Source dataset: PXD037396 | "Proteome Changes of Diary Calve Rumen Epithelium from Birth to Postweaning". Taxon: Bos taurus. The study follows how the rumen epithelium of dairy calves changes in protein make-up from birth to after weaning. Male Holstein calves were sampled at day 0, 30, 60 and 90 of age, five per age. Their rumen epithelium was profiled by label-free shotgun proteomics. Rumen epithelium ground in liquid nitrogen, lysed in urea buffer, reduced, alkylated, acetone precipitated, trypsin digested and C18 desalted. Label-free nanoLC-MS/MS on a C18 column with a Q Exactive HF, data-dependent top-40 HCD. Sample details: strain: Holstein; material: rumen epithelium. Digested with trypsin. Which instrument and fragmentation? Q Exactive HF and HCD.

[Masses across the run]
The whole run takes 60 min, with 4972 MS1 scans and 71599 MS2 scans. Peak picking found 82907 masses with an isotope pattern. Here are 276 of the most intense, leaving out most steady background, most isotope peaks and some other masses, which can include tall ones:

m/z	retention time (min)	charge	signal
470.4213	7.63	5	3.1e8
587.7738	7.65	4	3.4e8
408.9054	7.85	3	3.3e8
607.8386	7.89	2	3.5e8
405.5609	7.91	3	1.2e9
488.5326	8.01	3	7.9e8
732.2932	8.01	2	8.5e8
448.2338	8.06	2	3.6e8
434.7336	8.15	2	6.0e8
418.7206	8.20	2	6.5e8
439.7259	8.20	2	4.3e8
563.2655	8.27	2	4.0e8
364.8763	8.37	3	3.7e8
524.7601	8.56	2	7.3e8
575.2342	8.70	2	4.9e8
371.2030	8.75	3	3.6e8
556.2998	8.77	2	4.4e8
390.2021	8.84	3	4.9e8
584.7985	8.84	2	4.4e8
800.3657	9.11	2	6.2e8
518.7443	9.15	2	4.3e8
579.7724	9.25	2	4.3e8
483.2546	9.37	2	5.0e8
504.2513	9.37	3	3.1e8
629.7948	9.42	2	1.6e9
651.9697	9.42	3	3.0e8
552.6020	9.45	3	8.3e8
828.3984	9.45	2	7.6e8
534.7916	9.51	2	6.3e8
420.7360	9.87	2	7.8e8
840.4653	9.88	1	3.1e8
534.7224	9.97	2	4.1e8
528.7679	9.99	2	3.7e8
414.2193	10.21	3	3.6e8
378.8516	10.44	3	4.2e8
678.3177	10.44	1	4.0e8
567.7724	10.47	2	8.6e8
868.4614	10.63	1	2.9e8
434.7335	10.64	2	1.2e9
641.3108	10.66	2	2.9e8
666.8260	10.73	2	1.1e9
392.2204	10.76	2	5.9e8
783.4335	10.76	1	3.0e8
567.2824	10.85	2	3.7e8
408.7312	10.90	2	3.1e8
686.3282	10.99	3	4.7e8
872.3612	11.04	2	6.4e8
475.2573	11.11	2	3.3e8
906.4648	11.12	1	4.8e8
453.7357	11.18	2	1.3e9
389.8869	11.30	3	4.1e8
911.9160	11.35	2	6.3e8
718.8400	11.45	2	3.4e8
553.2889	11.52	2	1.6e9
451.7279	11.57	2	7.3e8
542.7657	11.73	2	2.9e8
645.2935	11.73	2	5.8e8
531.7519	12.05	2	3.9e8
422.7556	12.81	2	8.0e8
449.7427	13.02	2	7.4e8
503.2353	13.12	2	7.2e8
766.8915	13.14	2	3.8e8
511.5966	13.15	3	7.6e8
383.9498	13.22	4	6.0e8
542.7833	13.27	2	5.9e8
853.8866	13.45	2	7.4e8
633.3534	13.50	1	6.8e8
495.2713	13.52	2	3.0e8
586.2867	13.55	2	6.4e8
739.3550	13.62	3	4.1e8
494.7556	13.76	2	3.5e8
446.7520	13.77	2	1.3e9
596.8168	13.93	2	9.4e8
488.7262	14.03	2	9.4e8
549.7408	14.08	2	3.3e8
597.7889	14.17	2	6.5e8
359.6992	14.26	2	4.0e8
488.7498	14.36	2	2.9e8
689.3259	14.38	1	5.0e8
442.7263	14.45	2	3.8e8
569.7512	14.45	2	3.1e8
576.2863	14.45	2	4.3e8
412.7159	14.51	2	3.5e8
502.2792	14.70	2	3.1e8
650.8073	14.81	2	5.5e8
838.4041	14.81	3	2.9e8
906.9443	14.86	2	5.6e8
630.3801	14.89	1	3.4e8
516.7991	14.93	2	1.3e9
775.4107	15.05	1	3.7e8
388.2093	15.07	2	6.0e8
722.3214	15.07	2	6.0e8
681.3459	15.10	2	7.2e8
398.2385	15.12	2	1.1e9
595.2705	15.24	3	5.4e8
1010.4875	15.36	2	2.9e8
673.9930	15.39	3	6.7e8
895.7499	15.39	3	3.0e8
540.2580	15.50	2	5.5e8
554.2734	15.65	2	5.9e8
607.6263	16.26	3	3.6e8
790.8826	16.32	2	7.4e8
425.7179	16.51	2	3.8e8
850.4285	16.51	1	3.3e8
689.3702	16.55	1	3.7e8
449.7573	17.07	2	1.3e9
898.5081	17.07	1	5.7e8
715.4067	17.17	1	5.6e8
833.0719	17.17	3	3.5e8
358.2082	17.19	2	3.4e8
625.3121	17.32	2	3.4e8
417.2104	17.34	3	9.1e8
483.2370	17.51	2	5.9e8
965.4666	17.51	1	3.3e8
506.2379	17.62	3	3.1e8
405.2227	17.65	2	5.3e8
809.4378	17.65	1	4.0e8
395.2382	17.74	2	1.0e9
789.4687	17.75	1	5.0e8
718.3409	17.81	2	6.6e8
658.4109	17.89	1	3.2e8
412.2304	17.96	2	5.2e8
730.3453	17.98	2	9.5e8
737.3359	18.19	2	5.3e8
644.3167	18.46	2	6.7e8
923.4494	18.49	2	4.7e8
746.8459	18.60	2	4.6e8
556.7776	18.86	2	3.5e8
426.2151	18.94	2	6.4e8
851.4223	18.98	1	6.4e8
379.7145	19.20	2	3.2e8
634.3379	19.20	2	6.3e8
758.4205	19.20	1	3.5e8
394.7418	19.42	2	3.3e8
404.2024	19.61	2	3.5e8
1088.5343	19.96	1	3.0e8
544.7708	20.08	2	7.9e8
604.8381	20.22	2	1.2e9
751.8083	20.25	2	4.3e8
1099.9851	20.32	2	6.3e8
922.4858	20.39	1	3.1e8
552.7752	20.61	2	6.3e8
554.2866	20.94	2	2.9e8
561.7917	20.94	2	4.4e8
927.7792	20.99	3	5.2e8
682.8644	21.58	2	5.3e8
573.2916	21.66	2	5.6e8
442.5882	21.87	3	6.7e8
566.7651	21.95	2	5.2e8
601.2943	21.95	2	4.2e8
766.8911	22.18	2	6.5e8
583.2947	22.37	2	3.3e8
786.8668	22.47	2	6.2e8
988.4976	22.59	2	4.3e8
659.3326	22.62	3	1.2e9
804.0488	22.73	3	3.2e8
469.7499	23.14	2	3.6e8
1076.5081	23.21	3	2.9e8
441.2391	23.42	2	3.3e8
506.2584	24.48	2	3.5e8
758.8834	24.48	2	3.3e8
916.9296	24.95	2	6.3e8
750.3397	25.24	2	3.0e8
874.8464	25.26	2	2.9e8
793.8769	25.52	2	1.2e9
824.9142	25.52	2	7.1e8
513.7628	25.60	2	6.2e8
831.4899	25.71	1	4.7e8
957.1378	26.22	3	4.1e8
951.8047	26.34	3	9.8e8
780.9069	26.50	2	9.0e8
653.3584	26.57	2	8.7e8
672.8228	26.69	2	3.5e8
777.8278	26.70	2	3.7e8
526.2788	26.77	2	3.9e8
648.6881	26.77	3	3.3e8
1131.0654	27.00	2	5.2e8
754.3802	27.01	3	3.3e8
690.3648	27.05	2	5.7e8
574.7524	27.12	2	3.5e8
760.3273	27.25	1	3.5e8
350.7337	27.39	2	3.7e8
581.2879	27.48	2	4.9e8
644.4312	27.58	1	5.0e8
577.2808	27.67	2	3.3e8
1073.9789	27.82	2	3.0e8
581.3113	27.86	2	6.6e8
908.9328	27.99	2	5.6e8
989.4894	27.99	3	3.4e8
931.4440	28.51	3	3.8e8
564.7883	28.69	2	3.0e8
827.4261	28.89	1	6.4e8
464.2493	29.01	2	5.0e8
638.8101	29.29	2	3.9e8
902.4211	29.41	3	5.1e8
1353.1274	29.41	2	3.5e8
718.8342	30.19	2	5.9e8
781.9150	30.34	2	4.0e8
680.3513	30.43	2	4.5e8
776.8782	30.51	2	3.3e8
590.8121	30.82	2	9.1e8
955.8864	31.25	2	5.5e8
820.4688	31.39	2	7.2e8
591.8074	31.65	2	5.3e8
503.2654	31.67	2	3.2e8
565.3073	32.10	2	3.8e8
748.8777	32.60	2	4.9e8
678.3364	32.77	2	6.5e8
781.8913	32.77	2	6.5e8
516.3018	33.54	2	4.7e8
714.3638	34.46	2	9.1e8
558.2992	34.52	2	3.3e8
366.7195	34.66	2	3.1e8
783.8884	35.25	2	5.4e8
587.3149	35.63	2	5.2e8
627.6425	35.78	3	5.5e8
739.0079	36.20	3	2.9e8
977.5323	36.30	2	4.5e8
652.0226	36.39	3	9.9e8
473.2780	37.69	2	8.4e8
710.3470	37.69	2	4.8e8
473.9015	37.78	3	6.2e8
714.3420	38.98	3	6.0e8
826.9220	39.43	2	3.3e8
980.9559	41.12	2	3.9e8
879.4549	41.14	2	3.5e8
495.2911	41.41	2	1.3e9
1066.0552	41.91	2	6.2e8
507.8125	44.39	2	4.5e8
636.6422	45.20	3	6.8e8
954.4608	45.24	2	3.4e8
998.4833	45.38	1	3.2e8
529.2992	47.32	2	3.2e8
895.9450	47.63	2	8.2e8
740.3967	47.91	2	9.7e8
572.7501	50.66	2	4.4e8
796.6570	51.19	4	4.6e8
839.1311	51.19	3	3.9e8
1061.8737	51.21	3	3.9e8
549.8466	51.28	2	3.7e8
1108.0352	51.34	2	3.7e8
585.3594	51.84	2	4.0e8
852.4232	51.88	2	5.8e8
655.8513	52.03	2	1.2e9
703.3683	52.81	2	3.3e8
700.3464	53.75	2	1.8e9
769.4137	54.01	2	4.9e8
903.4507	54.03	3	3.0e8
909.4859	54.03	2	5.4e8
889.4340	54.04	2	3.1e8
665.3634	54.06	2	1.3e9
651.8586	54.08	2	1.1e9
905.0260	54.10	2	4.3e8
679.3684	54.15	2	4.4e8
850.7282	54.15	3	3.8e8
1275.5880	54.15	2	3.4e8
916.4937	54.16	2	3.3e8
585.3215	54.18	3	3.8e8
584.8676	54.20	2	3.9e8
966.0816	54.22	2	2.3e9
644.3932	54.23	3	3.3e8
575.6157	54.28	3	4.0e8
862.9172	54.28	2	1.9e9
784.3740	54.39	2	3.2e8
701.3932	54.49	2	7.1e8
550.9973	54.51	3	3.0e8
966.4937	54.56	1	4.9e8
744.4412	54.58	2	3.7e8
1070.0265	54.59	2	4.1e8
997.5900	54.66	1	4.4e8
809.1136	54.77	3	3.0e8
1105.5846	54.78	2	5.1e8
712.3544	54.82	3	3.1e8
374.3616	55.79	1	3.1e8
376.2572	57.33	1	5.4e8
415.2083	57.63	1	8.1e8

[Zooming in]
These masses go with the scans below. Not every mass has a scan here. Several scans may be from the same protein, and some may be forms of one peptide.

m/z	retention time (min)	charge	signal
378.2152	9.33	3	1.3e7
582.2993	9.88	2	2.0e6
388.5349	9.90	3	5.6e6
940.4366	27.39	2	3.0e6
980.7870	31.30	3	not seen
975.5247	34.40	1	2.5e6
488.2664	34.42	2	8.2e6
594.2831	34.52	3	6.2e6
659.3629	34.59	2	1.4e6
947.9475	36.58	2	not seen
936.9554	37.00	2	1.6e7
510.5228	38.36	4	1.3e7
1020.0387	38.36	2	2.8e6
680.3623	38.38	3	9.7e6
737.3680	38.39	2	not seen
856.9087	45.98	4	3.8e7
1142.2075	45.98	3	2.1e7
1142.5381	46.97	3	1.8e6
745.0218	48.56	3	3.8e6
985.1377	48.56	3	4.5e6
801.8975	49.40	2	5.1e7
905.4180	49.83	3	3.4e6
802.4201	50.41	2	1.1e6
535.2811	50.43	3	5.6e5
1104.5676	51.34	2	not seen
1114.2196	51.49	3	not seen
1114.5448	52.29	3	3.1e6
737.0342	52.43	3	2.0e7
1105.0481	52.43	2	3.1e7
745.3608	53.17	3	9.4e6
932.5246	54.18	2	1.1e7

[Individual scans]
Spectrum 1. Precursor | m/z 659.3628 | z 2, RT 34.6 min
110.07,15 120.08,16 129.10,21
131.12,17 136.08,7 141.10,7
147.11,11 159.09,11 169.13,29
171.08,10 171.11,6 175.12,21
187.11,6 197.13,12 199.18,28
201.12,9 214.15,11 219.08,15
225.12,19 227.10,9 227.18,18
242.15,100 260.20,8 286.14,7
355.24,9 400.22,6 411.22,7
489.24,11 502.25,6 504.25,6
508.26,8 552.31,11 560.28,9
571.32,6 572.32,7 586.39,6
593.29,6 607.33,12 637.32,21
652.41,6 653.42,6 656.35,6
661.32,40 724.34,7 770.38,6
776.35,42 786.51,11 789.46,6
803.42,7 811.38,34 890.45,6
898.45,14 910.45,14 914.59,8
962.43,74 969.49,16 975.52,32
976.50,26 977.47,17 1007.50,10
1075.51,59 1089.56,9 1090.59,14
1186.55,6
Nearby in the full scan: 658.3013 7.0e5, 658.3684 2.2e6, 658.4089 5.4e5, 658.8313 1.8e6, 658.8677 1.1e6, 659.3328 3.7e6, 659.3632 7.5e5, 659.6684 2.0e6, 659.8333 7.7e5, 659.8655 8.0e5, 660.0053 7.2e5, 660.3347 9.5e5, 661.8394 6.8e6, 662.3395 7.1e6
Best candidate: DVKGESLFLGPR (0.90)
Peak annotations: 120.08 [immonium F]; 175.12 [y1]; 187.11 [a2]; 400.22 [b4]; 552.31 [y10^2]; 572.32 [y5-NH3]; 789.46 [y7]; 975.52 [y9]
Likely interfering peptide: LWAHVYAGAPVSSPEYTK [z=3] - 147.11 [y1]; 411.22 [y3]; 508.26 [b4]; 607.33 [b5]; 637.32 [y5]; 811.38 [y7]; 898.45 [b8]; 910.45 [y8]; 969.49 [b9]; 1007.50 [y9]

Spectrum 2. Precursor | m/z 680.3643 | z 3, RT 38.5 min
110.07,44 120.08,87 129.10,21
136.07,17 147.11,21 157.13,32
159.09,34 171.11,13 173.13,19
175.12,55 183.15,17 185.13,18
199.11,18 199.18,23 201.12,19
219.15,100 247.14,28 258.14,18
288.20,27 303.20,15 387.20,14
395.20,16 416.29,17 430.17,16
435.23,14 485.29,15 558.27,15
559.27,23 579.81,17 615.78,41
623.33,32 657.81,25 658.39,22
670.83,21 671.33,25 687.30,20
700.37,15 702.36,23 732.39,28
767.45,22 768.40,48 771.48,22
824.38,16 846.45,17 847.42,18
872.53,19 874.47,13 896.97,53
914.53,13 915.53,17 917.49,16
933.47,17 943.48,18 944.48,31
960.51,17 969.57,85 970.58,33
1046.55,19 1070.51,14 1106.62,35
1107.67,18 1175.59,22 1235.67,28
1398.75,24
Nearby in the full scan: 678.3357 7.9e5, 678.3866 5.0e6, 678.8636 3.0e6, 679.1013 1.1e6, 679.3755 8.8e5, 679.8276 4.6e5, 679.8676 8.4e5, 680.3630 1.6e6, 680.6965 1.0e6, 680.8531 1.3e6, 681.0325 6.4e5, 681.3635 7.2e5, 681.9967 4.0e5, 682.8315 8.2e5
Best candidate: FVSAVHYEHPTIQIELR (0.99)
Peak annotations: 110.07 [immonium H]; 120.08 [immonium F]; 136.07 [immonium Y]; 171.11 [internal AV]; 175.12 [y1]; 199.11 [internal PT]; 219.15 [a2]; 247.14 [b2]; 258.14 [internal VSA]; 288.20 [y2]; 387.20 [b4-H2O]; 395.20 [internal SAVH]; 430.17 [internal HYE]; 485.29 [y8^2]; 623.33 [b6-H2O]; 658.39 [y5]; 768.40 [y12^2]; 771.48 [y6]; 872.53 [y7]; 896.97 [y15^2]; 969.57 [y8]; 1070.51 [b9]; 1106.62 [y9]; 1235.67 [y10]; 1398.75 [y11]

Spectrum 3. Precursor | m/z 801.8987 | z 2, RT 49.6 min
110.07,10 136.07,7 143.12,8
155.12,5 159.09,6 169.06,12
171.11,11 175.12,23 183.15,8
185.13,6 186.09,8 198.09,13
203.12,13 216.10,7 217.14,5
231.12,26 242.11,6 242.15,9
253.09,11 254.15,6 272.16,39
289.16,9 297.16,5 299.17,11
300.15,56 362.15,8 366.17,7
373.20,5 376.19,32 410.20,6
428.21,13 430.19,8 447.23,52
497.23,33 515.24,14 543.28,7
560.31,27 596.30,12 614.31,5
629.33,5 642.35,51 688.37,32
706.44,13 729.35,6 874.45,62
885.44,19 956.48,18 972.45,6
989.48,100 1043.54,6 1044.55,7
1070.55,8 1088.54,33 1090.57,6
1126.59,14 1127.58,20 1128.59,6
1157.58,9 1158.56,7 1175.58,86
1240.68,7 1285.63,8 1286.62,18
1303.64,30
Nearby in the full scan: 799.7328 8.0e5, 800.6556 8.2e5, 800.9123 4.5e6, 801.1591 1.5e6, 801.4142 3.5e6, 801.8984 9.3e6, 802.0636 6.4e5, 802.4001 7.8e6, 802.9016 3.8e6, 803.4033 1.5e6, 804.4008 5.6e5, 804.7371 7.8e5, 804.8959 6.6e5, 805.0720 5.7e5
Best candidate: (ac)-SGLQSVDWQIASNR (0.99)
Peak annotations: 143.12 [internal GL-CO]; 159.09 [immonium W]; 169.06 [b2-H2O]; 171.11 [internal GL]; 175.12 [y1]; 185.13 [internal IA]; 198.09 [internal QS-H2O]; 216.10 [internal QS]; 242.15 [internal LQ]; 272.16 [a3]; 289.16 [y2]; 299.17 [internal GLQ]; 300.15 [b3]; 376.19 [y3]; 410.20 [b4-H2O]; 428.21 [b4]; 430.19 [internal QSVD]; 447.23 [y4]; 497.23 [b5-H2O]; 515.24 [b5]; 560.31 [y5]; 596.30 [b6-H2O]; 614.31 [b6]; 688.37 [y6]; 874.45 [y7]; 972.45 [y8-NH3]; 989.48 [y8]; 1088.54 [y9]; 1157.58 [y10-H2O]; 1175.58 [y10]; 1285.63 [y11-H2O]; 1286.62 [y11-NH3]; 1303.64 [y11]
Likely interfering peptide: VMMLGLAGADPEQLR [z=2] - 231.12 [b2]; 362.15 [b3]; 642.35 [y5]; 885.44 [y8]; 956.48 [y9]; 1126.59 [y11]

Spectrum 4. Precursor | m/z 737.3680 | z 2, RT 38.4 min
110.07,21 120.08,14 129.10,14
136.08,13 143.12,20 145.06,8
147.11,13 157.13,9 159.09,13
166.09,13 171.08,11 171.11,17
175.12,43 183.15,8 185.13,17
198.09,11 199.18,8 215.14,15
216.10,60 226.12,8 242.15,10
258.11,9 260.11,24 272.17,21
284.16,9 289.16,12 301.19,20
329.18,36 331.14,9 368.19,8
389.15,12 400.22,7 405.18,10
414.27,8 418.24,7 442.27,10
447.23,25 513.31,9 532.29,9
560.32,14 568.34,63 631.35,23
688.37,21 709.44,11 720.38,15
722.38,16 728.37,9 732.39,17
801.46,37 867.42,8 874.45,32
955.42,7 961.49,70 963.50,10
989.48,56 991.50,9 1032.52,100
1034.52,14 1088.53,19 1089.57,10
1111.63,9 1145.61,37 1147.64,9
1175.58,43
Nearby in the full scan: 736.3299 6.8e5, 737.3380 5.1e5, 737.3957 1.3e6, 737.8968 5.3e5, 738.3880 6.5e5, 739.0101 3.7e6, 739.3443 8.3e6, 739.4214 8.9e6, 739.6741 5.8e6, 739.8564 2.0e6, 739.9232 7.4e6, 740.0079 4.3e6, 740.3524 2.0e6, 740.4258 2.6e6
Relative to scan 3, the neutral mass is about 129.06 Da lighter. The peaks in common include that scan's y1, y2, y4, y6, y7, y8, y9 and y10.
Best candidate: GLQSVDWQIASNR (0.90)
Peak annotations: 143.12 [a2]; 159.09 [immonium W]; 171.11 [b2]; 175.12 [y1]; 289.16 [y2]; 329.18 [internal LQS]; 368.19 [b4-H2O]; 400.22 [internal QIAS]; 447.23 [y4]; 688.37 [y6]; 728.37 [precursor-H2O^2]; 874.45 [y7]; 989.48 [y8]; 1088.53 [y9]; 1175.58 [y10]

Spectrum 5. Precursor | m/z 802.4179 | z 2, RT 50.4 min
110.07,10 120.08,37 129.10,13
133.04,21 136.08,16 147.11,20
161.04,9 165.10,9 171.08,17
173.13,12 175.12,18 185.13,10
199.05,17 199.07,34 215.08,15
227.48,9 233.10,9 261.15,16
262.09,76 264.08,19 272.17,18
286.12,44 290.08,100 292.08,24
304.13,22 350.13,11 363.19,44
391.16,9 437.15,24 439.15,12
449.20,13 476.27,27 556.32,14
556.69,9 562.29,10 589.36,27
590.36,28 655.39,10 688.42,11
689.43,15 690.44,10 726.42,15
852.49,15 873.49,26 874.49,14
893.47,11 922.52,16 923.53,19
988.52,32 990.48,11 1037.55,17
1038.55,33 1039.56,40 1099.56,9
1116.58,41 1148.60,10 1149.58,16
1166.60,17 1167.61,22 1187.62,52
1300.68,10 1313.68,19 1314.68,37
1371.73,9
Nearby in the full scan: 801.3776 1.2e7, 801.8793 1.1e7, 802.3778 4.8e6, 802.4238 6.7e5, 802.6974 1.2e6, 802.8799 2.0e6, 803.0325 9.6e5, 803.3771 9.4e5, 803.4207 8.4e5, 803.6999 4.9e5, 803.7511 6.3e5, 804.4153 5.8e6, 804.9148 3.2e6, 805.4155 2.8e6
Best candidate: MTALAQDFAVNLGPR (0.99)
Peak annotations: 120.08 [immonium F]; 175.12 [y1]; 215.08 [b2-H2O]; 233.10 [b2]; 272.17 [y2]; 286.12 [b3-H2O]; 304.13 [b3]; 391.16 [internal QDF]; 556.32 [y5]; 655.39 [y6]; 726.42 [y7]; 873.49 [y8]; 988.52 [y9]; 1099.56 [y10-NH3]; 1116.58 [y10]; 1187.62 [y11]; 1371.73 [y13]

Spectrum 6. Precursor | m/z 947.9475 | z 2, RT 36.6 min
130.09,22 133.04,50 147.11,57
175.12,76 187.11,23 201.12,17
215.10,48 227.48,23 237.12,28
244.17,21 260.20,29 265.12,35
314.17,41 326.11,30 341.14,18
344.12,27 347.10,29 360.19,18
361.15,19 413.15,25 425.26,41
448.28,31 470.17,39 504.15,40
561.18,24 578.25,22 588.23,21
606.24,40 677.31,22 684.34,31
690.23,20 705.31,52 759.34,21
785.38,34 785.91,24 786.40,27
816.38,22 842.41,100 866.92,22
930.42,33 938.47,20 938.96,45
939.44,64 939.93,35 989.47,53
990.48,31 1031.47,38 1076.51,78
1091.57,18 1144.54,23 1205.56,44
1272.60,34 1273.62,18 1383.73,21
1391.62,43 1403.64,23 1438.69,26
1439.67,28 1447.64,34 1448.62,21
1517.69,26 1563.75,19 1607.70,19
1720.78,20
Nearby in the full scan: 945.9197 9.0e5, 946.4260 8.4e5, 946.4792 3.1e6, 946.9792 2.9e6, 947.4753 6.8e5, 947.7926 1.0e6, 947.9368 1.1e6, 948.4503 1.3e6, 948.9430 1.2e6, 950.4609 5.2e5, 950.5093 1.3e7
Best candidate: YTLNMQISSQGSDSTLK with a sodium ion in place of a proton (+21.982 Da); the site is not settled (0.90)
Peak annotations: 130.09 [y1-NH3]; 147.11 [y1]; 237.12 [a2]; 260.20 [y2]; 265.12 [b2]; 360.19 [b3-H2O]; 448.28 [y4]; 759.34 [y14^2]; 939.44 [precursor-NH3^2]; 1031.47 [y10]; 1144.54 [y11]; 1205.56 [b11-H2O]; 1272.60 [y12]; 1403.64 [y13]; 1517.69 [y14]

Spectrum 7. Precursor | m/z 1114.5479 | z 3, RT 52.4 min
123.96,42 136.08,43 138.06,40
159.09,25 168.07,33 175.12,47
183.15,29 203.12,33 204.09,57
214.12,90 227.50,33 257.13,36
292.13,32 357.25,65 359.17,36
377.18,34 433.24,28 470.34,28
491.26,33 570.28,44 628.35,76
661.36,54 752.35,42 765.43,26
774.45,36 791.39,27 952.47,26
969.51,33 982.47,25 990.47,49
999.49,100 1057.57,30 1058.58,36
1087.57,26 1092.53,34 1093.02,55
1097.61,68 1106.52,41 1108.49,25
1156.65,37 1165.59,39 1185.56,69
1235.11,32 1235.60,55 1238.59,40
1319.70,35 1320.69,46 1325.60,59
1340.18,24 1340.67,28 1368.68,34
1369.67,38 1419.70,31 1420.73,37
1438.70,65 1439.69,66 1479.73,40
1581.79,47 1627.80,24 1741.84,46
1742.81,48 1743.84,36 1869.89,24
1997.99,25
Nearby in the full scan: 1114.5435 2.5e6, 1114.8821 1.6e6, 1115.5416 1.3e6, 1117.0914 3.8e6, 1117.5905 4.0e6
Best candidate: VNYQTGPIVWGEPGTN(deam)GQHAFYQLIHQGTK (0.75); alternatively VNYQTGPIVWGEPGTNGQ(deam)HAFYQLIHQGTK (0.05); alternatively VNYQTGPIVWGEPGTNGQHAFYQ(deam)LIHQGTK (0.05)
Peak annotations (first sequence): 136.08 [immonium Y]; 159.09 [immonium W]; 214.12 [b2]; 359.17 [b3-H2O]; 377.18 [b3]; 433.24 [y4]; 999.49 [y18^2]; 1092.53 [y20^2]; 1093.02 [y20^2+i]; 1185.56 [y21^2]; 1235.11 [y22^2]; 1235.60 [y22^2+i]; 1340.18 [y24^2]; 1368.68 [y25^2]; 1581.79 [b15-H2O]; 1997.99 [y18]

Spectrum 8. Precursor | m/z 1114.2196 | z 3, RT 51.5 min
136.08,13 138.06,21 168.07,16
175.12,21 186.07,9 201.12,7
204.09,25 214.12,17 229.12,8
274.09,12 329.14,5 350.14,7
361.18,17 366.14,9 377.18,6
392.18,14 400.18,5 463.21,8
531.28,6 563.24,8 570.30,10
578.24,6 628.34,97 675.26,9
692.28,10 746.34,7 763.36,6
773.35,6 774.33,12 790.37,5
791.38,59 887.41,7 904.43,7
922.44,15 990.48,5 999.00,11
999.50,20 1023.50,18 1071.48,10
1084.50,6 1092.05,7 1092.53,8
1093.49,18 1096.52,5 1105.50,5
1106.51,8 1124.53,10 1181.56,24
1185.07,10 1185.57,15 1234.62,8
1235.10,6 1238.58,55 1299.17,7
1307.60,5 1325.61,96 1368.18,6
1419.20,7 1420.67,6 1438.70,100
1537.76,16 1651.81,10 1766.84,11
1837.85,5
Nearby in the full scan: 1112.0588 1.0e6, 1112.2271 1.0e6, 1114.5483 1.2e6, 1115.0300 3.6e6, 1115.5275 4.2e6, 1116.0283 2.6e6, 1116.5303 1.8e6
Best candidate: VNYQTGPIVWGEPGTNGQHAFYQLIHQGTK (0.90)
Peak annotations: 136.08 [immonium Y]; 214.12 [b2]; 377.18 [b3]; 570.30 [y5]; 990.48 [y18-NH3^2]; 999.00 [y18^2]; 999.50 [y18^2+i]; 1092.05 [y20^2]; 1185.07 [y21^2]; 1185.57 [y21^2+i]; 1234.62 [y22^2]; 1368.18 [y25^2]

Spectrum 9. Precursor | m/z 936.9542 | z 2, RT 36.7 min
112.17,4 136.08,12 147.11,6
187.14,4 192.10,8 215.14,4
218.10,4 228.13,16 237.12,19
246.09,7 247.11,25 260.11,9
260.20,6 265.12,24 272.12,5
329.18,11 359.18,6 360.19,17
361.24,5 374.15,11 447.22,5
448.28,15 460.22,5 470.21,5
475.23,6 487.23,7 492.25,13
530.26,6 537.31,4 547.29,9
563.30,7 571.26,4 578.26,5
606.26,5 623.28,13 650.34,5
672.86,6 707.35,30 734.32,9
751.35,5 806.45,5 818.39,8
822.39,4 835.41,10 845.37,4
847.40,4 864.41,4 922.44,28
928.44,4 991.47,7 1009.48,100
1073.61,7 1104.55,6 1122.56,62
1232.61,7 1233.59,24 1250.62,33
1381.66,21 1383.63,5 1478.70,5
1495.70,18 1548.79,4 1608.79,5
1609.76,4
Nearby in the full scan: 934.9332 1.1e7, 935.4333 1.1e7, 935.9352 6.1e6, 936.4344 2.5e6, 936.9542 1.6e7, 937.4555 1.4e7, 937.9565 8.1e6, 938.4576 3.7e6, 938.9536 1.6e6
Compared with scan 6, this peptide measures about 21.99 Da lighter. Shared peaks include that scan's b2, y1, y2 and y4. Moved by the same mass: scan 6's y10 to 1009.48, y11 to 1122.56, y12 to 1250.62, y13 to 1381.66, y14 to 1495.70.
Best candidate: YTLNMQISSQGSDSTLK (0.99)
Peak annotations: 136.08 [immonium Y]; 147.11 [y1]; 187.14 [internal TL-CO]; 215.14 [internal TL]; 228.13 [internal LN]; 237.12 [a2]; 246.09 [internal NM]; 247.11 [b2-H2O]; 260.11 [internal MQ]; 260.20 [y2]; 265.12 [b2]; 329.18 [internal TLN]; 359.18 [internal LNM]; 360.19 [b3-H2O]; 361.24 [y3]; 374.15 [internal NMQ]; 448.28 [y4]; 460.22 [internal TLNM]; 487.23 [internal LNMQ]; 492.25 [b4]; 563.30 [y5]; 606.26 [b5-NH3]; 623.28 [b5]; 650.34 [y6]; 707.35 [y7]; 734.32 [b6-NH3]; 751.35 [b6]; 818.39 [y8-NH3]; 835.41 [y8]; 847.40 [b7-NH3]; 922.44 [y9]; 928.44 [precursor-NH3^2]; 991.47 [y10-H2O]; 1009.48 [y10]; 1104.55 [y11-H2O]; 1122.56 [y11]; 1232.61 [y12-H2O]; 1233.59 [y12-NH3]; 1250.62 [y12]; 1381.66 [y13]; 1495.70 [y14]; 1608.79 [y15]

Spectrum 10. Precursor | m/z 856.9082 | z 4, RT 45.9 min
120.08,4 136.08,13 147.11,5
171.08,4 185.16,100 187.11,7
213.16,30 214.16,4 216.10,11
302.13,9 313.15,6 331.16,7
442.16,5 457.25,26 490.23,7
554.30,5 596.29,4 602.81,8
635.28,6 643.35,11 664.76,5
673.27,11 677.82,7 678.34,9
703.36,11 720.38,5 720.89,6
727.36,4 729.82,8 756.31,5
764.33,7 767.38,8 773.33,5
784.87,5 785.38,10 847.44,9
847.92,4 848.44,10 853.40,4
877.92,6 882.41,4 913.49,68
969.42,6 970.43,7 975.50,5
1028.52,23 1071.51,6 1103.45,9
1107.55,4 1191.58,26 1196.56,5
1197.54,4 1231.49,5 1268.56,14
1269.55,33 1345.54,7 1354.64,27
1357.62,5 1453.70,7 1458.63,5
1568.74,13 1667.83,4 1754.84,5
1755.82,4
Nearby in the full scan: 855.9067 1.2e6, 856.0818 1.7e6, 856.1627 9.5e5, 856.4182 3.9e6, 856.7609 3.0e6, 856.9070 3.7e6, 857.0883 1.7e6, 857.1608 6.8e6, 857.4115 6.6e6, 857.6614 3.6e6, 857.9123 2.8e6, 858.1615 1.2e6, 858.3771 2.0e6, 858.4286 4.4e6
Best candidate: VITNFNSAHDTDQNLSVDVYYDPLGRPMDK (0.90)
Peak annotations: 120.08 [immonium F]; 136.08 [immonium Y]; 147.11 [y1]; 185.16 [a2]; 187.11 [internal SV]; 213.16 [b2]; 216.10 [internal TN]; 302.13 [internal SVD]; 442.16 [internal YYD]; 457.25 [y8^2]; 490.23 [y4]; 596.29 [y10^2]; 677.82 [y11^2]; 703.36 [y6]; 727.36 [y12^2]; 784.87 [y13^2]; 847.44 [b8]; 848.44 [b8+i]; 877.92 [y15^2]; 913.49 [y8]; 1028.52 [y9]; 1191.58 [y10]; 1354.64 [y11]; 1453.70 [y12]; 1568.74 [y13]; 1754.84 [y15]

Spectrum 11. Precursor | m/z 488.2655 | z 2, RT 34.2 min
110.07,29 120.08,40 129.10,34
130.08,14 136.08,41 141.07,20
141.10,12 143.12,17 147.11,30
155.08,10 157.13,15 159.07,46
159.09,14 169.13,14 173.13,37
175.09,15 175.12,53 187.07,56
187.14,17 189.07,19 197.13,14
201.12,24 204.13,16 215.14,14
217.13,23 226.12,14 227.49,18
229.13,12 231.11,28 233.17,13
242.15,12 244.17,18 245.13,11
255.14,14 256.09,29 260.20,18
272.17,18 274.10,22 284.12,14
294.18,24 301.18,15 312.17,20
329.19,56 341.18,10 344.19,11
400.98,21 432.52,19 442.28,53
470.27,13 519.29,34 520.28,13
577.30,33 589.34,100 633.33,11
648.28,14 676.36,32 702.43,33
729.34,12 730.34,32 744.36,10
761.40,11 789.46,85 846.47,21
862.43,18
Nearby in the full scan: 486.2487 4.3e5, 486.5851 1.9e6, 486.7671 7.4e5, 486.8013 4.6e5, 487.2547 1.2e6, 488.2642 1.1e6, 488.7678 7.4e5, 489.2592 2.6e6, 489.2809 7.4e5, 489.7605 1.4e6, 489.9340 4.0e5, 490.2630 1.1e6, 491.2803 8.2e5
Best candidate: GESLFLGPR (0.99)
Peak annotations: 120.08 [immonium F]; 159.07 [a2]; 175.12 [y1]; 187.07 [b2]; 255.14 [y2-NH3]; 256.09 [b3-H2O]; 272.17 [y2]; 274.10 [b3]; 312.17 [y3-NH3]; 329.19 [y3]; 442.28 [y4]; 589.34 [y5]; 702.43 [y6]; 789.46 [y7]
Likely interfering peptide: MGIVGPEFK [z=2] - 147.11 [y1]; 189.07 [b2]; 294.18 [y2]; 520.28 [y4]; 577.30 [y5]; 676.36 [y6]; 846.47 [y8]

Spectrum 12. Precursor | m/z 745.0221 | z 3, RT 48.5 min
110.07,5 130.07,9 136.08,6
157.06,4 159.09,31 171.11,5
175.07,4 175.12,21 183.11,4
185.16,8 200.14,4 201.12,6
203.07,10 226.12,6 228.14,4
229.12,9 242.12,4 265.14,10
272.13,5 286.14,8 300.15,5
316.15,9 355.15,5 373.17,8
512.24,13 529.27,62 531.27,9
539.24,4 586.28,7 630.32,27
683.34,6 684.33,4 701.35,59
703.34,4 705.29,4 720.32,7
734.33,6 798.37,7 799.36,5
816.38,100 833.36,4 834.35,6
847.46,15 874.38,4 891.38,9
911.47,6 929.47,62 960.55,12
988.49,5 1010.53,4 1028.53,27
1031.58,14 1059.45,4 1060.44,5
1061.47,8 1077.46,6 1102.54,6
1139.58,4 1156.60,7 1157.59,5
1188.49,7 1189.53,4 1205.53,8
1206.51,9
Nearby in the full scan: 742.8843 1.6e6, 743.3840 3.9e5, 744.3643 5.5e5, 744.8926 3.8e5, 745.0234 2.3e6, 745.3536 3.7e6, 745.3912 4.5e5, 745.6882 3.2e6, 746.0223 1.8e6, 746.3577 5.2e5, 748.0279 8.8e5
Best candidate: SDLGPSYNGWQVLDATPQER (0.99)
Peak annotations: 136.08 [immonium Y]; 159.09 [immonium W]; 171.11 [internal LG]; 175.07 [a2]; 175.12 [y1]; 201.12 [internal DL-CO]; 203.07 [b2]; 226.12 [internal PQ]; 229.12 [internal DL]; 265.14 [y4^2]; 286.14 [internal DLG]; 300.15 [internal LDA]; 316.15 [b3]; 373.17 [b4]; 512.24 [y4-NH3]; 529.27 [y4]; 539.24 [b6-H2O]; 630.32 [y5]; 683.34 [y6-H2O]; 684.33 [y6-NH3]; 701.35 [y6]; 705.29 [internal PSYNGW]; 720.32 [b7]; 798.37 [y7-H2O]; 799.36 [y7-NH3]; 816.38 [y7]; 834.35 [b8]; 891.38 [b9]; 911.47 [y8-H2O]; 929.47 [y8]; 1010.53 [y9-H2O]; 1028.53 [y9]; 1059.45 [b10-H2O]; 1060.44 [b10-NH3]; 1077.46 [b10]; 1156.60 [y10]; 1188.49 [b11-NH3]; 1205.53 [b11]

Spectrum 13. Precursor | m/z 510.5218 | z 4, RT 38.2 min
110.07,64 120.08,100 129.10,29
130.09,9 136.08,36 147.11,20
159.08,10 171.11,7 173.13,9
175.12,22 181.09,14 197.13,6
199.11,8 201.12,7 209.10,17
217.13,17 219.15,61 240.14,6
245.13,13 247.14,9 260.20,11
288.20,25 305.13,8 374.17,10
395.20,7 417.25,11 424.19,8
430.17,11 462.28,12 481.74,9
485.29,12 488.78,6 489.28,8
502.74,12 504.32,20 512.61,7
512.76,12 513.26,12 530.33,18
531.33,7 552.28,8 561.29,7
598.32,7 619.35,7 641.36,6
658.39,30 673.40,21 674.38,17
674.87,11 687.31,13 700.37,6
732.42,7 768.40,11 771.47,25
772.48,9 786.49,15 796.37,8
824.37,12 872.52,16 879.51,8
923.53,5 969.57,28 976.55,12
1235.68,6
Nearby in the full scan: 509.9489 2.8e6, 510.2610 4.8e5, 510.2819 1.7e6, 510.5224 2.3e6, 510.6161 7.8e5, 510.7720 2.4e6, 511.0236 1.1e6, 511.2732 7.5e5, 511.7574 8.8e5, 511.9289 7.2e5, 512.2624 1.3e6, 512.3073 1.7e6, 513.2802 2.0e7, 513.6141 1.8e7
Same neutral mass as scan 2, in a different charge state and at about the same time. Recurring here: scan 2's y2, y5, y6, y7, y8, y8^2, y10 and y12^2.
Best candidate: FVSAVHYEHPTIQIELR (0.99)
Peak annotations: 110.07 [immonium H]; 120.08 [immonium F]; 136.08 [immonium Y]; 159.08 [internal SA]; 171.11 [internal AV]; 175.12 [y1]; 199.11 [internal PT]; 219.15 [a2]; 247.14 [b2]; 288.20 [y2]; 395.20 [internal SAVH]; 417.25 [y3]; 430.17 [internal HYE]; 485.29 [y8^2]; 512.61 [y12^3]; 530.33 [y4]; 598.32 [y15^3]; 641.36 [y5-NH3]; 658.39 [y5]; 768.40 [y12^2]; 771.47 [y6]; 872.52 [y7]; 969.57 [y8]; 1235.68 [y10]

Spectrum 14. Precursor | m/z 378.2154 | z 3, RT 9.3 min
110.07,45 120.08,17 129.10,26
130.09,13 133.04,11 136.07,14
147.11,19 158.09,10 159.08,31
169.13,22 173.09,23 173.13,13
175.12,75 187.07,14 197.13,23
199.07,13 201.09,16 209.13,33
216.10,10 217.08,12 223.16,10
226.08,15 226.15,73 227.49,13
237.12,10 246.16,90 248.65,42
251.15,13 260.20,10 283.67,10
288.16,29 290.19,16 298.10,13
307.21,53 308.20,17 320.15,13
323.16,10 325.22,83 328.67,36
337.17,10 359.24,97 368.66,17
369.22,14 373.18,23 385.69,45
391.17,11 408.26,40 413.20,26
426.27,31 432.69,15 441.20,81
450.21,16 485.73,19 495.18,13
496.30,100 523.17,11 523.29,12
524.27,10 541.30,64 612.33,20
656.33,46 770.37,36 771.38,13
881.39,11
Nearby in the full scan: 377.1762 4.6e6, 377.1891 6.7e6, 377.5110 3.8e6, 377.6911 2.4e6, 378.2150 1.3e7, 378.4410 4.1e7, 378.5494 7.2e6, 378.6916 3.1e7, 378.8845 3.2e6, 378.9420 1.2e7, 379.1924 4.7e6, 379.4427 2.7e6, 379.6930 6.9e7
Best candidate: no peptide assigned

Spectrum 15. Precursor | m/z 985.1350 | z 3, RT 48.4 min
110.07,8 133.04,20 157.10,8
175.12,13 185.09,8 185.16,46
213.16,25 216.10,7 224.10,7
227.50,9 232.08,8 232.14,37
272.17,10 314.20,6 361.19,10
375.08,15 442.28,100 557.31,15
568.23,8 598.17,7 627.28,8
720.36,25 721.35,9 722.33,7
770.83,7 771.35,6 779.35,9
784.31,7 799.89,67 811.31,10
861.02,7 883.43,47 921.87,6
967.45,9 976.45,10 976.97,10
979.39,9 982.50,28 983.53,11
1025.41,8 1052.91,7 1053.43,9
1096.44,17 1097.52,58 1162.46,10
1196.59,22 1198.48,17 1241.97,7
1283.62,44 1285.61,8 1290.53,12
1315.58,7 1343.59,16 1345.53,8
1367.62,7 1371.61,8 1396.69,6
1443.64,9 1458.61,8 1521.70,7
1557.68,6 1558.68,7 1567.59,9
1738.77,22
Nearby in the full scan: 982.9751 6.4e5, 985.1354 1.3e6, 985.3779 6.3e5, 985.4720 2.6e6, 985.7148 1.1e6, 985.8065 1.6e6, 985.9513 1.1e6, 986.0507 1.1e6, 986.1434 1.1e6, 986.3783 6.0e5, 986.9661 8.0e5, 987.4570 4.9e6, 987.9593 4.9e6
Relative to scan 10, the neutral mass is about 471.22 Da lighter. Shared peaks include scan 10's b2. Moved by the same mass: scan 10's y6 to 232.14 (y2 here), y8 to 442.28 (y4 here), y9 to 557.31 (y5 here), y10 to 720.36 (y6 here), y11 to 883.43 (y7 here).
Best candidate: VITNFNSAHDTDQNLSVDVYYDPLGR (0.99)
Peak annotations: 110.07 [immonium H]; 175.12 [y1]; 185.16 [a2]; 213.16 [b2]; 216.10 [internal TN]; 232.14 [y2]; 314.20 [b3]; 442.28 [y4]; 557.31 [y5]; 720.36 [y6]; 722.33 [b13^2]; 770.83 [b14-NH3^2]; 779.35 [b14^2]; 883.43 [y7]; 967.45 [b9-NH3]; 976.45 [y17-H2O^2]; 982.50 [y8]; 1097.52 [y9]; 1196.59 [y10]; 1283.62 [y11]; 1315.58 [b12]; 1396.69 [y12]; 1443.64 [b13]; 1557.68 [b14]; 1558.68 [b14+i]

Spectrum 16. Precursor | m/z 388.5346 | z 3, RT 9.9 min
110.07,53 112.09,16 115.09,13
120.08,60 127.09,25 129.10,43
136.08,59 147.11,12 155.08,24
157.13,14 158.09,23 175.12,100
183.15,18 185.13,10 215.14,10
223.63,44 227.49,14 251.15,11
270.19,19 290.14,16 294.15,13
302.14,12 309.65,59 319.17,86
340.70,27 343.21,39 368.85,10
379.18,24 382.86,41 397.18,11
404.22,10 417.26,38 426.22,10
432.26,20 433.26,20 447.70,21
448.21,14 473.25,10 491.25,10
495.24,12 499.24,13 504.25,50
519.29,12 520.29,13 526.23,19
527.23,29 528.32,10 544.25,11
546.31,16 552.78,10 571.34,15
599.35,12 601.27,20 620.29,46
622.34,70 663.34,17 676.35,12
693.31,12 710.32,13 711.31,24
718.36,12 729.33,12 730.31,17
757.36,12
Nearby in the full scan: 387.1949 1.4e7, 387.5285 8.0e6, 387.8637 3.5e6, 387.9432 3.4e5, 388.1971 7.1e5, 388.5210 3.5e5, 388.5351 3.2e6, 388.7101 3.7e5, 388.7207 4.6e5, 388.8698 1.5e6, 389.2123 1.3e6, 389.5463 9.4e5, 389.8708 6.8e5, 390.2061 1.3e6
Best candidate: RLFEGDRDR (0.99)
Peak annotations: 112.09 [immonium R-NH3]; 120.08 [immonium F]; 127.09 [b2-NH3^2]; 158.09 [y1-NH3]; 175.12 [y1]; 223.63 [y3^2]; 270.19 [b2]; 290.14 [y2]; 309.65 [y5^2]; 382.86 [precursor-NH3^3]; 417.26 [b3]; 447.70 [y7^2]; 495.24 [b8^2]; 504.25 [y8^2]; 544.25 [y4-NH3]; 546.31 [b4]; 601.27 [y5-NH3]; 718.36 [b6]; 729.33 [y6-H2O]; 730.31 [y6-NH3]

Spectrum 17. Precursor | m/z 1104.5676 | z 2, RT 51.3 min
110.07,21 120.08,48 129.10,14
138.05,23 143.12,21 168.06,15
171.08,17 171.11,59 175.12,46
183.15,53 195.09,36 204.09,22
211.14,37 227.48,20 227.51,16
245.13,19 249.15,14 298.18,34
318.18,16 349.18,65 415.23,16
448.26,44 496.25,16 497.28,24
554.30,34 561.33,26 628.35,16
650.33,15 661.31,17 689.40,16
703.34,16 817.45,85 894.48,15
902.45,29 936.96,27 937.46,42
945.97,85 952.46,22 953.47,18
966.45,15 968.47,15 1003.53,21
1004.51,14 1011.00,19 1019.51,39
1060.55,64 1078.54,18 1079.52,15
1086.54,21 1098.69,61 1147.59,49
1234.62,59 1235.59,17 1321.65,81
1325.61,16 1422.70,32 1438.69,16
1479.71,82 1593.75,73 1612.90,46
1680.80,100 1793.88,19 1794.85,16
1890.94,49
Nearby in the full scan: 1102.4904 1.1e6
Best candidate: AVFPLSNGTSSSGWGAQLVSSR (0.90)
Peak annotations: 120.08 [immonium F]; 143.12 [a2]; 171.11 [b2]; 175.12 [y1]; 183.15 [internal PL-CO]; 211.14 [internal PL]; 245.13 [internal FP]; 298.18 [internal PLS]; 318.18 [b3]; 349.18 [y3]; 415.23 [b4]; 448.26 [y4]; 561.33 [y5]; 689.40 [y6]; 703.34 [y14-NH3^2]; 817.45 [y8]; 936.96 [y19-H2O^2]; 937.46 [y19-NH3^2]; 945.97 [y19^2]; 1003.53 [y9]; 1011.00 [y20-NH3^2]; 1019.51 [y20^2]; 1060.55 [y10]; 1147.59 [y11]; 1234.62 [y12]; 1321.65 [y13]; 1422.70 [y14]; 1479.71 [y15]; 1593.75 [y16]; 1680.80 [y17]; 1793.88 [y18]; 1890.94 [y19]

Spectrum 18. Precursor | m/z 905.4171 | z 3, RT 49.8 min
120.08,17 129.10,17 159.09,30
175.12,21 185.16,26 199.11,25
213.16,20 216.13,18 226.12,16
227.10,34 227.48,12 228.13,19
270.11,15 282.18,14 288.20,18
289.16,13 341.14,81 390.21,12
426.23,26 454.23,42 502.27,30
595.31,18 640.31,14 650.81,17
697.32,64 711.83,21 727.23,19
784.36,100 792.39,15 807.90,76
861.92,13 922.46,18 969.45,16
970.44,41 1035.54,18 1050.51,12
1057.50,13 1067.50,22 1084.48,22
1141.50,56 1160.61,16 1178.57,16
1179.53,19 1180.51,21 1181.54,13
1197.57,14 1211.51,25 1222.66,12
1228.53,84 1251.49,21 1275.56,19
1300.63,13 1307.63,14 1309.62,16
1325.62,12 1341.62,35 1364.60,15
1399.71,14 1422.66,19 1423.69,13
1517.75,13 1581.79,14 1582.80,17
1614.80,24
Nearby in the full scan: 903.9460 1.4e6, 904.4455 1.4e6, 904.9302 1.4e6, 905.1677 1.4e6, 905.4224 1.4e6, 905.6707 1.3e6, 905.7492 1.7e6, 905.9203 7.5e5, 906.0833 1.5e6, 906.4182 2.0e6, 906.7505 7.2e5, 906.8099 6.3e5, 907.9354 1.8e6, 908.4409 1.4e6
Best candidate: VLSAMINGNDDSGVISGNWSGSYTGGR (0.99)
Peak annotations: 159.09 [immonium W]; 175.12 [y1]; 185.16 [a2]; 213.16 [b2]; 228.13 [internal IN]; 282.18 [b3-H2O]; 289.16 [y3]; 390.21 [y4]; 502.27 [b5]; 640.31 [y6]; 697.32 [y7]; 784.36 [y8]; 970.44 [y9]; 1084.48 [y10]; 1141.50 [y11]; 1211.51 [y12-NH3]; 1228.53 [y12]; 1341.62 [y13]; 1422.66 [y14-H2O]

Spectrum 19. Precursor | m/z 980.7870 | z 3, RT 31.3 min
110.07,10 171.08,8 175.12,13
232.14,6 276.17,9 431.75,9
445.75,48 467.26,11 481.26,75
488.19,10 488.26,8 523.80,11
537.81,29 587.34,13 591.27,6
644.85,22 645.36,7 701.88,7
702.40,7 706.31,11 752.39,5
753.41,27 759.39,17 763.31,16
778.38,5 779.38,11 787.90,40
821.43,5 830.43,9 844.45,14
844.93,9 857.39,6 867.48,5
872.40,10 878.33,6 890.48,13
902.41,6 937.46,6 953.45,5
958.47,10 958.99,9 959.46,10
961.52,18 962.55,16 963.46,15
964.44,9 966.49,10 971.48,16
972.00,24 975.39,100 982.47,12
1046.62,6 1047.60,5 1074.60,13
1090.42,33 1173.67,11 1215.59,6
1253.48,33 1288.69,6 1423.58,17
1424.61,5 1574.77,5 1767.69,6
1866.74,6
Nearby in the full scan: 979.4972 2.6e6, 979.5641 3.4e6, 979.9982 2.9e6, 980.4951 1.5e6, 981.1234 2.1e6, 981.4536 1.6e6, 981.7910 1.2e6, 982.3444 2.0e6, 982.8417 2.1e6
Best candidate: ALVRPSEHAIVDNDGLYDPDC(cam)DQQGR (0.99)
Peak annotations: 110.07 [immonium H]; 175.12 [y1]; 232.14 [y2]; 445.75 [b8^2]; 481.26 [b9^2]; 488.19 [y8^2]; 488.26 [y4]; 537.81 [b10^2]; 587.34 [b11^2]; 644.85 [b12^2]; 701.88 [b13^2]; 753.41 [b7]; 759.39 [b14^2]; 763.31 [y6]; 779.38 [b15-NH3^2]; 787.90 [b15^2]; 844.45 [b16^2]; 878.33 [y7]; 890.48 [b8]; 961.52 [b9]; 975.39 [y8]; 1074.60 [b10]; 1090.42 [y9]; 1173.67 [b11]; 1253.48 [y10]; 1288.69 [b12]; 1423.58 [y12]; 1574.77 [b15]; 1767.69 [y15]; 1866.74 [y16]

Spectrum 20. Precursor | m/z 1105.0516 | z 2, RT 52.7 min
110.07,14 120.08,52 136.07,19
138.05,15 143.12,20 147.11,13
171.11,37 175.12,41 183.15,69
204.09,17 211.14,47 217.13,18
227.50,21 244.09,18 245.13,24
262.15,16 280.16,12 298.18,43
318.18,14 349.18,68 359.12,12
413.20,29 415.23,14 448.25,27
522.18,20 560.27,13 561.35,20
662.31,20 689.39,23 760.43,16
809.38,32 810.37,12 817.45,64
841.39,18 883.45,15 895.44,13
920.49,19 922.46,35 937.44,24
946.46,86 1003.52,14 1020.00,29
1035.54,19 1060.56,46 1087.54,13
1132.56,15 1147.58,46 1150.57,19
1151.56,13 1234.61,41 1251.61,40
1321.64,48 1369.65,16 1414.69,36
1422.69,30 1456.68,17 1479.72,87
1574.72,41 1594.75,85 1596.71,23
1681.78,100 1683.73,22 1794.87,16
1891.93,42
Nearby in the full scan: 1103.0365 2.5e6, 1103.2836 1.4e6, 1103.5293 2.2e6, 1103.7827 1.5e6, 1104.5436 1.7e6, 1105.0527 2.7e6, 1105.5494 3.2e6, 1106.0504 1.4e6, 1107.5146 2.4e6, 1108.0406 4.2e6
Against scan 17, the neutral mass is about 0.97 Da heavier. Recurring here: scan 17's y8, y9, y10, y11, y12, y13, y14 and y15. Moved by the same mass, divided by the ion's charge: that scan's y16 to 1594.75, y17 to 1681.78, y18 to 1794.87, y19 to 1891.93, y19^2 to 946.46.
Best candidate: AVFPLSN(deam)GTSSSGWGAQLVSSR (0.99)
Peak annotations: 120.08 [immonium F]; 143.12 [a2]; 171.11 [b2]; 175.12 [y1]; 183.15 [internal PL-CO]; 211.14 [internal PL]; 245.13 [y2-NH3]; 262.15 [y2]; 280.16 [internal PLS-H2O]; 298.18 [internal PLS]; 318.18 [b3]; 349.18 [y3]; 413.20 [internal PLSN(deam)]; 415.23 [b4]; 448.25 [y4]; 689.39 [y6]; 760.43 [y7]; 817.45 [y8]; 841.39 [y17^2]; 937.44 [y19-H2O^2]; 946.46 [y19^2]; 1003.52 [y9]; 1020.00 [y20^2]; 1060.56 [y10]; 1147.58 [y11]; 1234.61 [y12]; 1321.64 [y13]; 1422.69 [y14]; 1479.72 [y15]; 1594.75 [y16]; 1681.78 [y17]; 1794.87 [y18]; 1891.93 [y19]

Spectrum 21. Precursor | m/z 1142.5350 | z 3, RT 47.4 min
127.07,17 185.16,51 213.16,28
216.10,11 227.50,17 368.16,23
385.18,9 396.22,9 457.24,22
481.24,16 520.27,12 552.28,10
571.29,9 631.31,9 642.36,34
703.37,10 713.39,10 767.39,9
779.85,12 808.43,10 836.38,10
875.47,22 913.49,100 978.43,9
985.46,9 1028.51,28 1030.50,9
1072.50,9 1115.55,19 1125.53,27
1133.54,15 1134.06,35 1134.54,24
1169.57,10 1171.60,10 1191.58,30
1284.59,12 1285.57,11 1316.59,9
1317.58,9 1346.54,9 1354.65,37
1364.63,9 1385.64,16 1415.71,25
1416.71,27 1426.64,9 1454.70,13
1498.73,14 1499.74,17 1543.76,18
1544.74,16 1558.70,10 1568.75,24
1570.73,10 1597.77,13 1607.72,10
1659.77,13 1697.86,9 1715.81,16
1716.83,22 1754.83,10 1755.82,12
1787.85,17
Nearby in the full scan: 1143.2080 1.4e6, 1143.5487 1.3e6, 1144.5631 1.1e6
Best candidate: VITN(deam)FNSAHDTDQNLSVDVYYDPLGRPMDK (0.40); alternatively VITNFN(deam)SAHDTDQNLSVDVYYDPLGRPMDK (0.40)
Peak annotations (first sequence): 185.16 [a2]; 213.16 [b2]; 457.24 [y8^2]; 779.85 [b14^2]; 836.38 [b15^2]; 913.49 [y8]; 978.43 [b18-NH3^2]; 985.46 [b9]; 1028.51 [y9]; 1191.58 [y10]; 1316.59 [b12]; 1354.65 [y11]; 1426.64 [b13-H2O]; 1558.70 [b14]; 1568.75 [y13]; 1754.83 [y15]; 1755.82 [y15+i]

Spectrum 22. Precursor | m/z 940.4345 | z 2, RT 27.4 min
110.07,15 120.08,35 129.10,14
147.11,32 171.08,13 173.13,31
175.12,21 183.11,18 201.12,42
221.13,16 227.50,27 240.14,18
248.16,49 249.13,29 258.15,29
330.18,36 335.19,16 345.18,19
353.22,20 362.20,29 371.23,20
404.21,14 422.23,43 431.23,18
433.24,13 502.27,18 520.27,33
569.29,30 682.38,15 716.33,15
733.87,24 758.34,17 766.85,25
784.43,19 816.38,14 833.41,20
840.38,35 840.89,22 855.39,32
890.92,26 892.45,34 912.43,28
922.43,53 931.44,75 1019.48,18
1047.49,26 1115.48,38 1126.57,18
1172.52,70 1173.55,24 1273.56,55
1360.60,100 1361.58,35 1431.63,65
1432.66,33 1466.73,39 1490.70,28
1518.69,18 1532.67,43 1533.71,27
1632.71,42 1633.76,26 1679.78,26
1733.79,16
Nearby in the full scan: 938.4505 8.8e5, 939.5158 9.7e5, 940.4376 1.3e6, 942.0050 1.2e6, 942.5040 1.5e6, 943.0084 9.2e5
Best candidate: VTFTASTGPYPSESANTK plus a sodium ion in place of a proton (+21.982 Da), site not determined (0.90)
Peak annotations: 120.08 [immonium F]; 129.10 [y1-H2O]; 147.11 [y1]; 173.13 [a2]; 183.11 [b2-H2O]; 201.12 [b2]; 221.13 [internal TF-CO]; 248.16 [y2]; 249.13 [internal TF]; 330.18 [b3-H2O]; 345.18 [y3-NH3]; 362.20 [y3]; 431.23 [b4-H2O]; 433.24 [y4]; 502.27 [b5-H2O]; 520.27 [b5]; 716.33 [y14^2]; 758.34 [y7]; 766.85 [y15^2]; 840.38 [y16^2]; 855.39 [y8]; 890.92 [y17^2]; 931.44 [precursor-H2O^2]; 1115.48 [y10]; 1172.52 [y11]; 1273.56 [y12]; 1360.60 [b13]; 1431.63 [y14]; 1518.69 [b15]; 1532.67 [y15]; 1632.71 [b16]; 1679.78 [y16]; 1733.79 [b17]

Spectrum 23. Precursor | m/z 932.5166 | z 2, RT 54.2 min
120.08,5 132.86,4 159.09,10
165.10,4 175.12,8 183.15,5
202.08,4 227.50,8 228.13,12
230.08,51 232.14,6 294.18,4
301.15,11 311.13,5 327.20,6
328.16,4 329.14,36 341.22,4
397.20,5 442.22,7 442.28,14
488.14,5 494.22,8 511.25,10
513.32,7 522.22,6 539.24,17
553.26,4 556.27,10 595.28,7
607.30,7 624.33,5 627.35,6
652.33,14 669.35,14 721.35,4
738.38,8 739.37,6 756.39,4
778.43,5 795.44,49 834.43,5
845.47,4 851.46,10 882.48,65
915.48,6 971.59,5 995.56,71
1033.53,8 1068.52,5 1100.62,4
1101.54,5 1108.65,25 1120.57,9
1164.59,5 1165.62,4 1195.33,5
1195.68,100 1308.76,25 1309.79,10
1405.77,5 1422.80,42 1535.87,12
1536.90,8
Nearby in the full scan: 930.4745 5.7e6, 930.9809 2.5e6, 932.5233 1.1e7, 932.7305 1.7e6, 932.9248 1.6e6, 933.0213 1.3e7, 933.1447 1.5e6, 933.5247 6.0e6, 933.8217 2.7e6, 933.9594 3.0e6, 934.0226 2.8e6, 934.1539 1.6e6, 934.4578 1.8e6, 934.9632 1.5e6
Best candidate: NN(deam)VLNISILSPANAPIGR (0.80); alternatively N(deam)NVLNISILSPANAPIGR (0.15)
Peak annotations (first sequence): 175.12 [y1]; 202.08 [a2]; 228.13 [internal LN]; 230.08 [b2]; 232.14 [y2]; 301.15 [a3]; 311.13 [b3-H2O]; 327.20 [internal VLN]; 329.14 [b3]; 341.22 [internal LNI]; 442.28 [y4]; 513.32 [y5]; 539.24 [b5-NH3]; 556.27 [b5]; 627.35 [y6]; 652.33 [b6-NH3]; 669.35 [b6]; 738.38 [b7-H2O]; 739.37 [b7-NH3]; 756.39 [b7]; 778.43 [y8-NH3]; 795.44 [y8]; 851.46 [b8-H2O]; 882.48 [y9]; 995.56 [y10]; 1108.65 [y11]; 1195.68 [y12]; 1308.76 [y13]; 1405.77 [y14-NH3]; 1422.80 [y14]; 1535.87 [y15]

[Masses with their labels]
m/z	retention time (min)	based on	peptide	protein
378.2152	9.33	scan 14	not assigned	-
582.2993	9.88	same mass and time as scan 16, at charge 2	RLFEGDRDR	GPI
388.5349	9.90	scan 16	RLFEGDRDR	GPI
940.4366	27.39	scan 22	VTFTASTGPYPSESANTK, carrying a sodium ion in place of a proton (+21.982 Da) at an undetermined site	TGM3
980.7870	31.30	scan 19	ALVRPSEHAIVDNDGLYDPDC(cam)DQQGR	TACSTD2
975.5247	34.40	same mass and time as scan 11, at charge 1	GESLFLGPR	TACSTD2
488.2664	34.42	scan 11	GESLFLGPR	TACSTD2
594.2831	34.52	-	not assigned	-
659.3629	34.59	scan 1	DVKGESLFLGPR	TACSTD2
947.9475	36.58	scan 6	YTLNMQISSQGSDSTLK, carrying a sodium ion in place of a proton (+21.982 Da) at an undetermined site	TGM3
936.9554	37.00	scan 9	YTLNMQISSQGSDSTLK	TGM3
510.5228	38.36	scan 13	FVSAVHYEHPTIQIELR	TACSTD2
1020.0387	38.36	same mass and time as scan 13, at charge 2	FVSAVHYEHPTIQIELR	TACSTD2
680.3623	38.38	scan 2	FVSAVHYEHPTIQIELR	TACSTD2
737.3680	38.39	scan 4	GLQSVDWQIASNR	TGM3
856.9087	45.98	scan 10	VITNFNSAHDTDQNLSVDVYYDPLGRPMDK	TGM3
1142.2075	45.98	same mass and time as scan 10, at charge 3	VITNFNSAHDTDQNLSVDVYYDPLGRPMDK	TGM3
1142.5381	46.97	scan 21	VITN(deam)FNSAHDTDQNLSVDVYYDPLGRPMDK (site uncertain)	TGM3
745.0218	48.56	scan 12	SDLGPSYNGWQVLDATPQER	TGM3
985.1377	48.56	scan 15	VITNFNSAHDTDQNLSVDVYYDPLGR	TGM3
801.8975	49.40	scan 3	(ac)-SGLQSVDWQIASNR	TGM3
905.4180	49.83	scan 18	VLSAMINGNDDSGVISGNWSGSYTGGR	TGM3
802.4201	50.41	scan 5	MTALAQDFAVNLGPR	CPT1A
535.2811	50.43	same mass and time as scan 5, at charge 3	MTALAQDFAVNLGPR	CPT1A
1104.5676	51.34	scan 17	AVFPLSNGTSSSGWGAQLVSSR	TGM3
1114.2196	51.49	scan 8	VNYQTGPIVWGEPGTNGQHAFYQLIHQGTK	GPI
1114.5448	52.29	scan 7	VNYQTGPIVWGEPGTN(deam)GQHAFYQLIHQGTK (site uncertain)	GPI
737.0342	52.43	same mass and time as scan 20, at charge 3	AVFPLSN(deam)GTSSSGWGAQLVSSR	TGM3
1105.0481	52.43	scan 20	AVFPLSN(deam)GTSSSGWGAQLVSSR	TGM3
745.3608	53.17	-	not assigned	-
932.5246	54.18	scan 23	NN(deam)VLNISILSPANAPIGR (site uncertain)	TGM3

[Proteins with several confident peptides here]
- Scans 1, 2, 11, 13 and 19: 4 peptides of Tumor-associated calcium signal transducer 2 (TACSTD2, F1MSN2). These scans cover residues 84-109, 186-202 and 225-236 of its 319 residues.
- Scans 3, 4, 6, 9, 10, 12, 15, 17, 18, 20, 21, 22 and 23: 10 peptides of Protein-glutamine gamma-glutamyltransferase E (TGM3, A6QP57). These scans cover residues 2-15, 52-126, 218-244, 292-321 and 340-359 of its 691 residues.
- Scans 7, 8 and 16: 2 peptides of Glucose-6-phosphate isomerase (GPI, Q3ZBD7). These scans cover residues 28-36 and 371-400 of its 557 residues.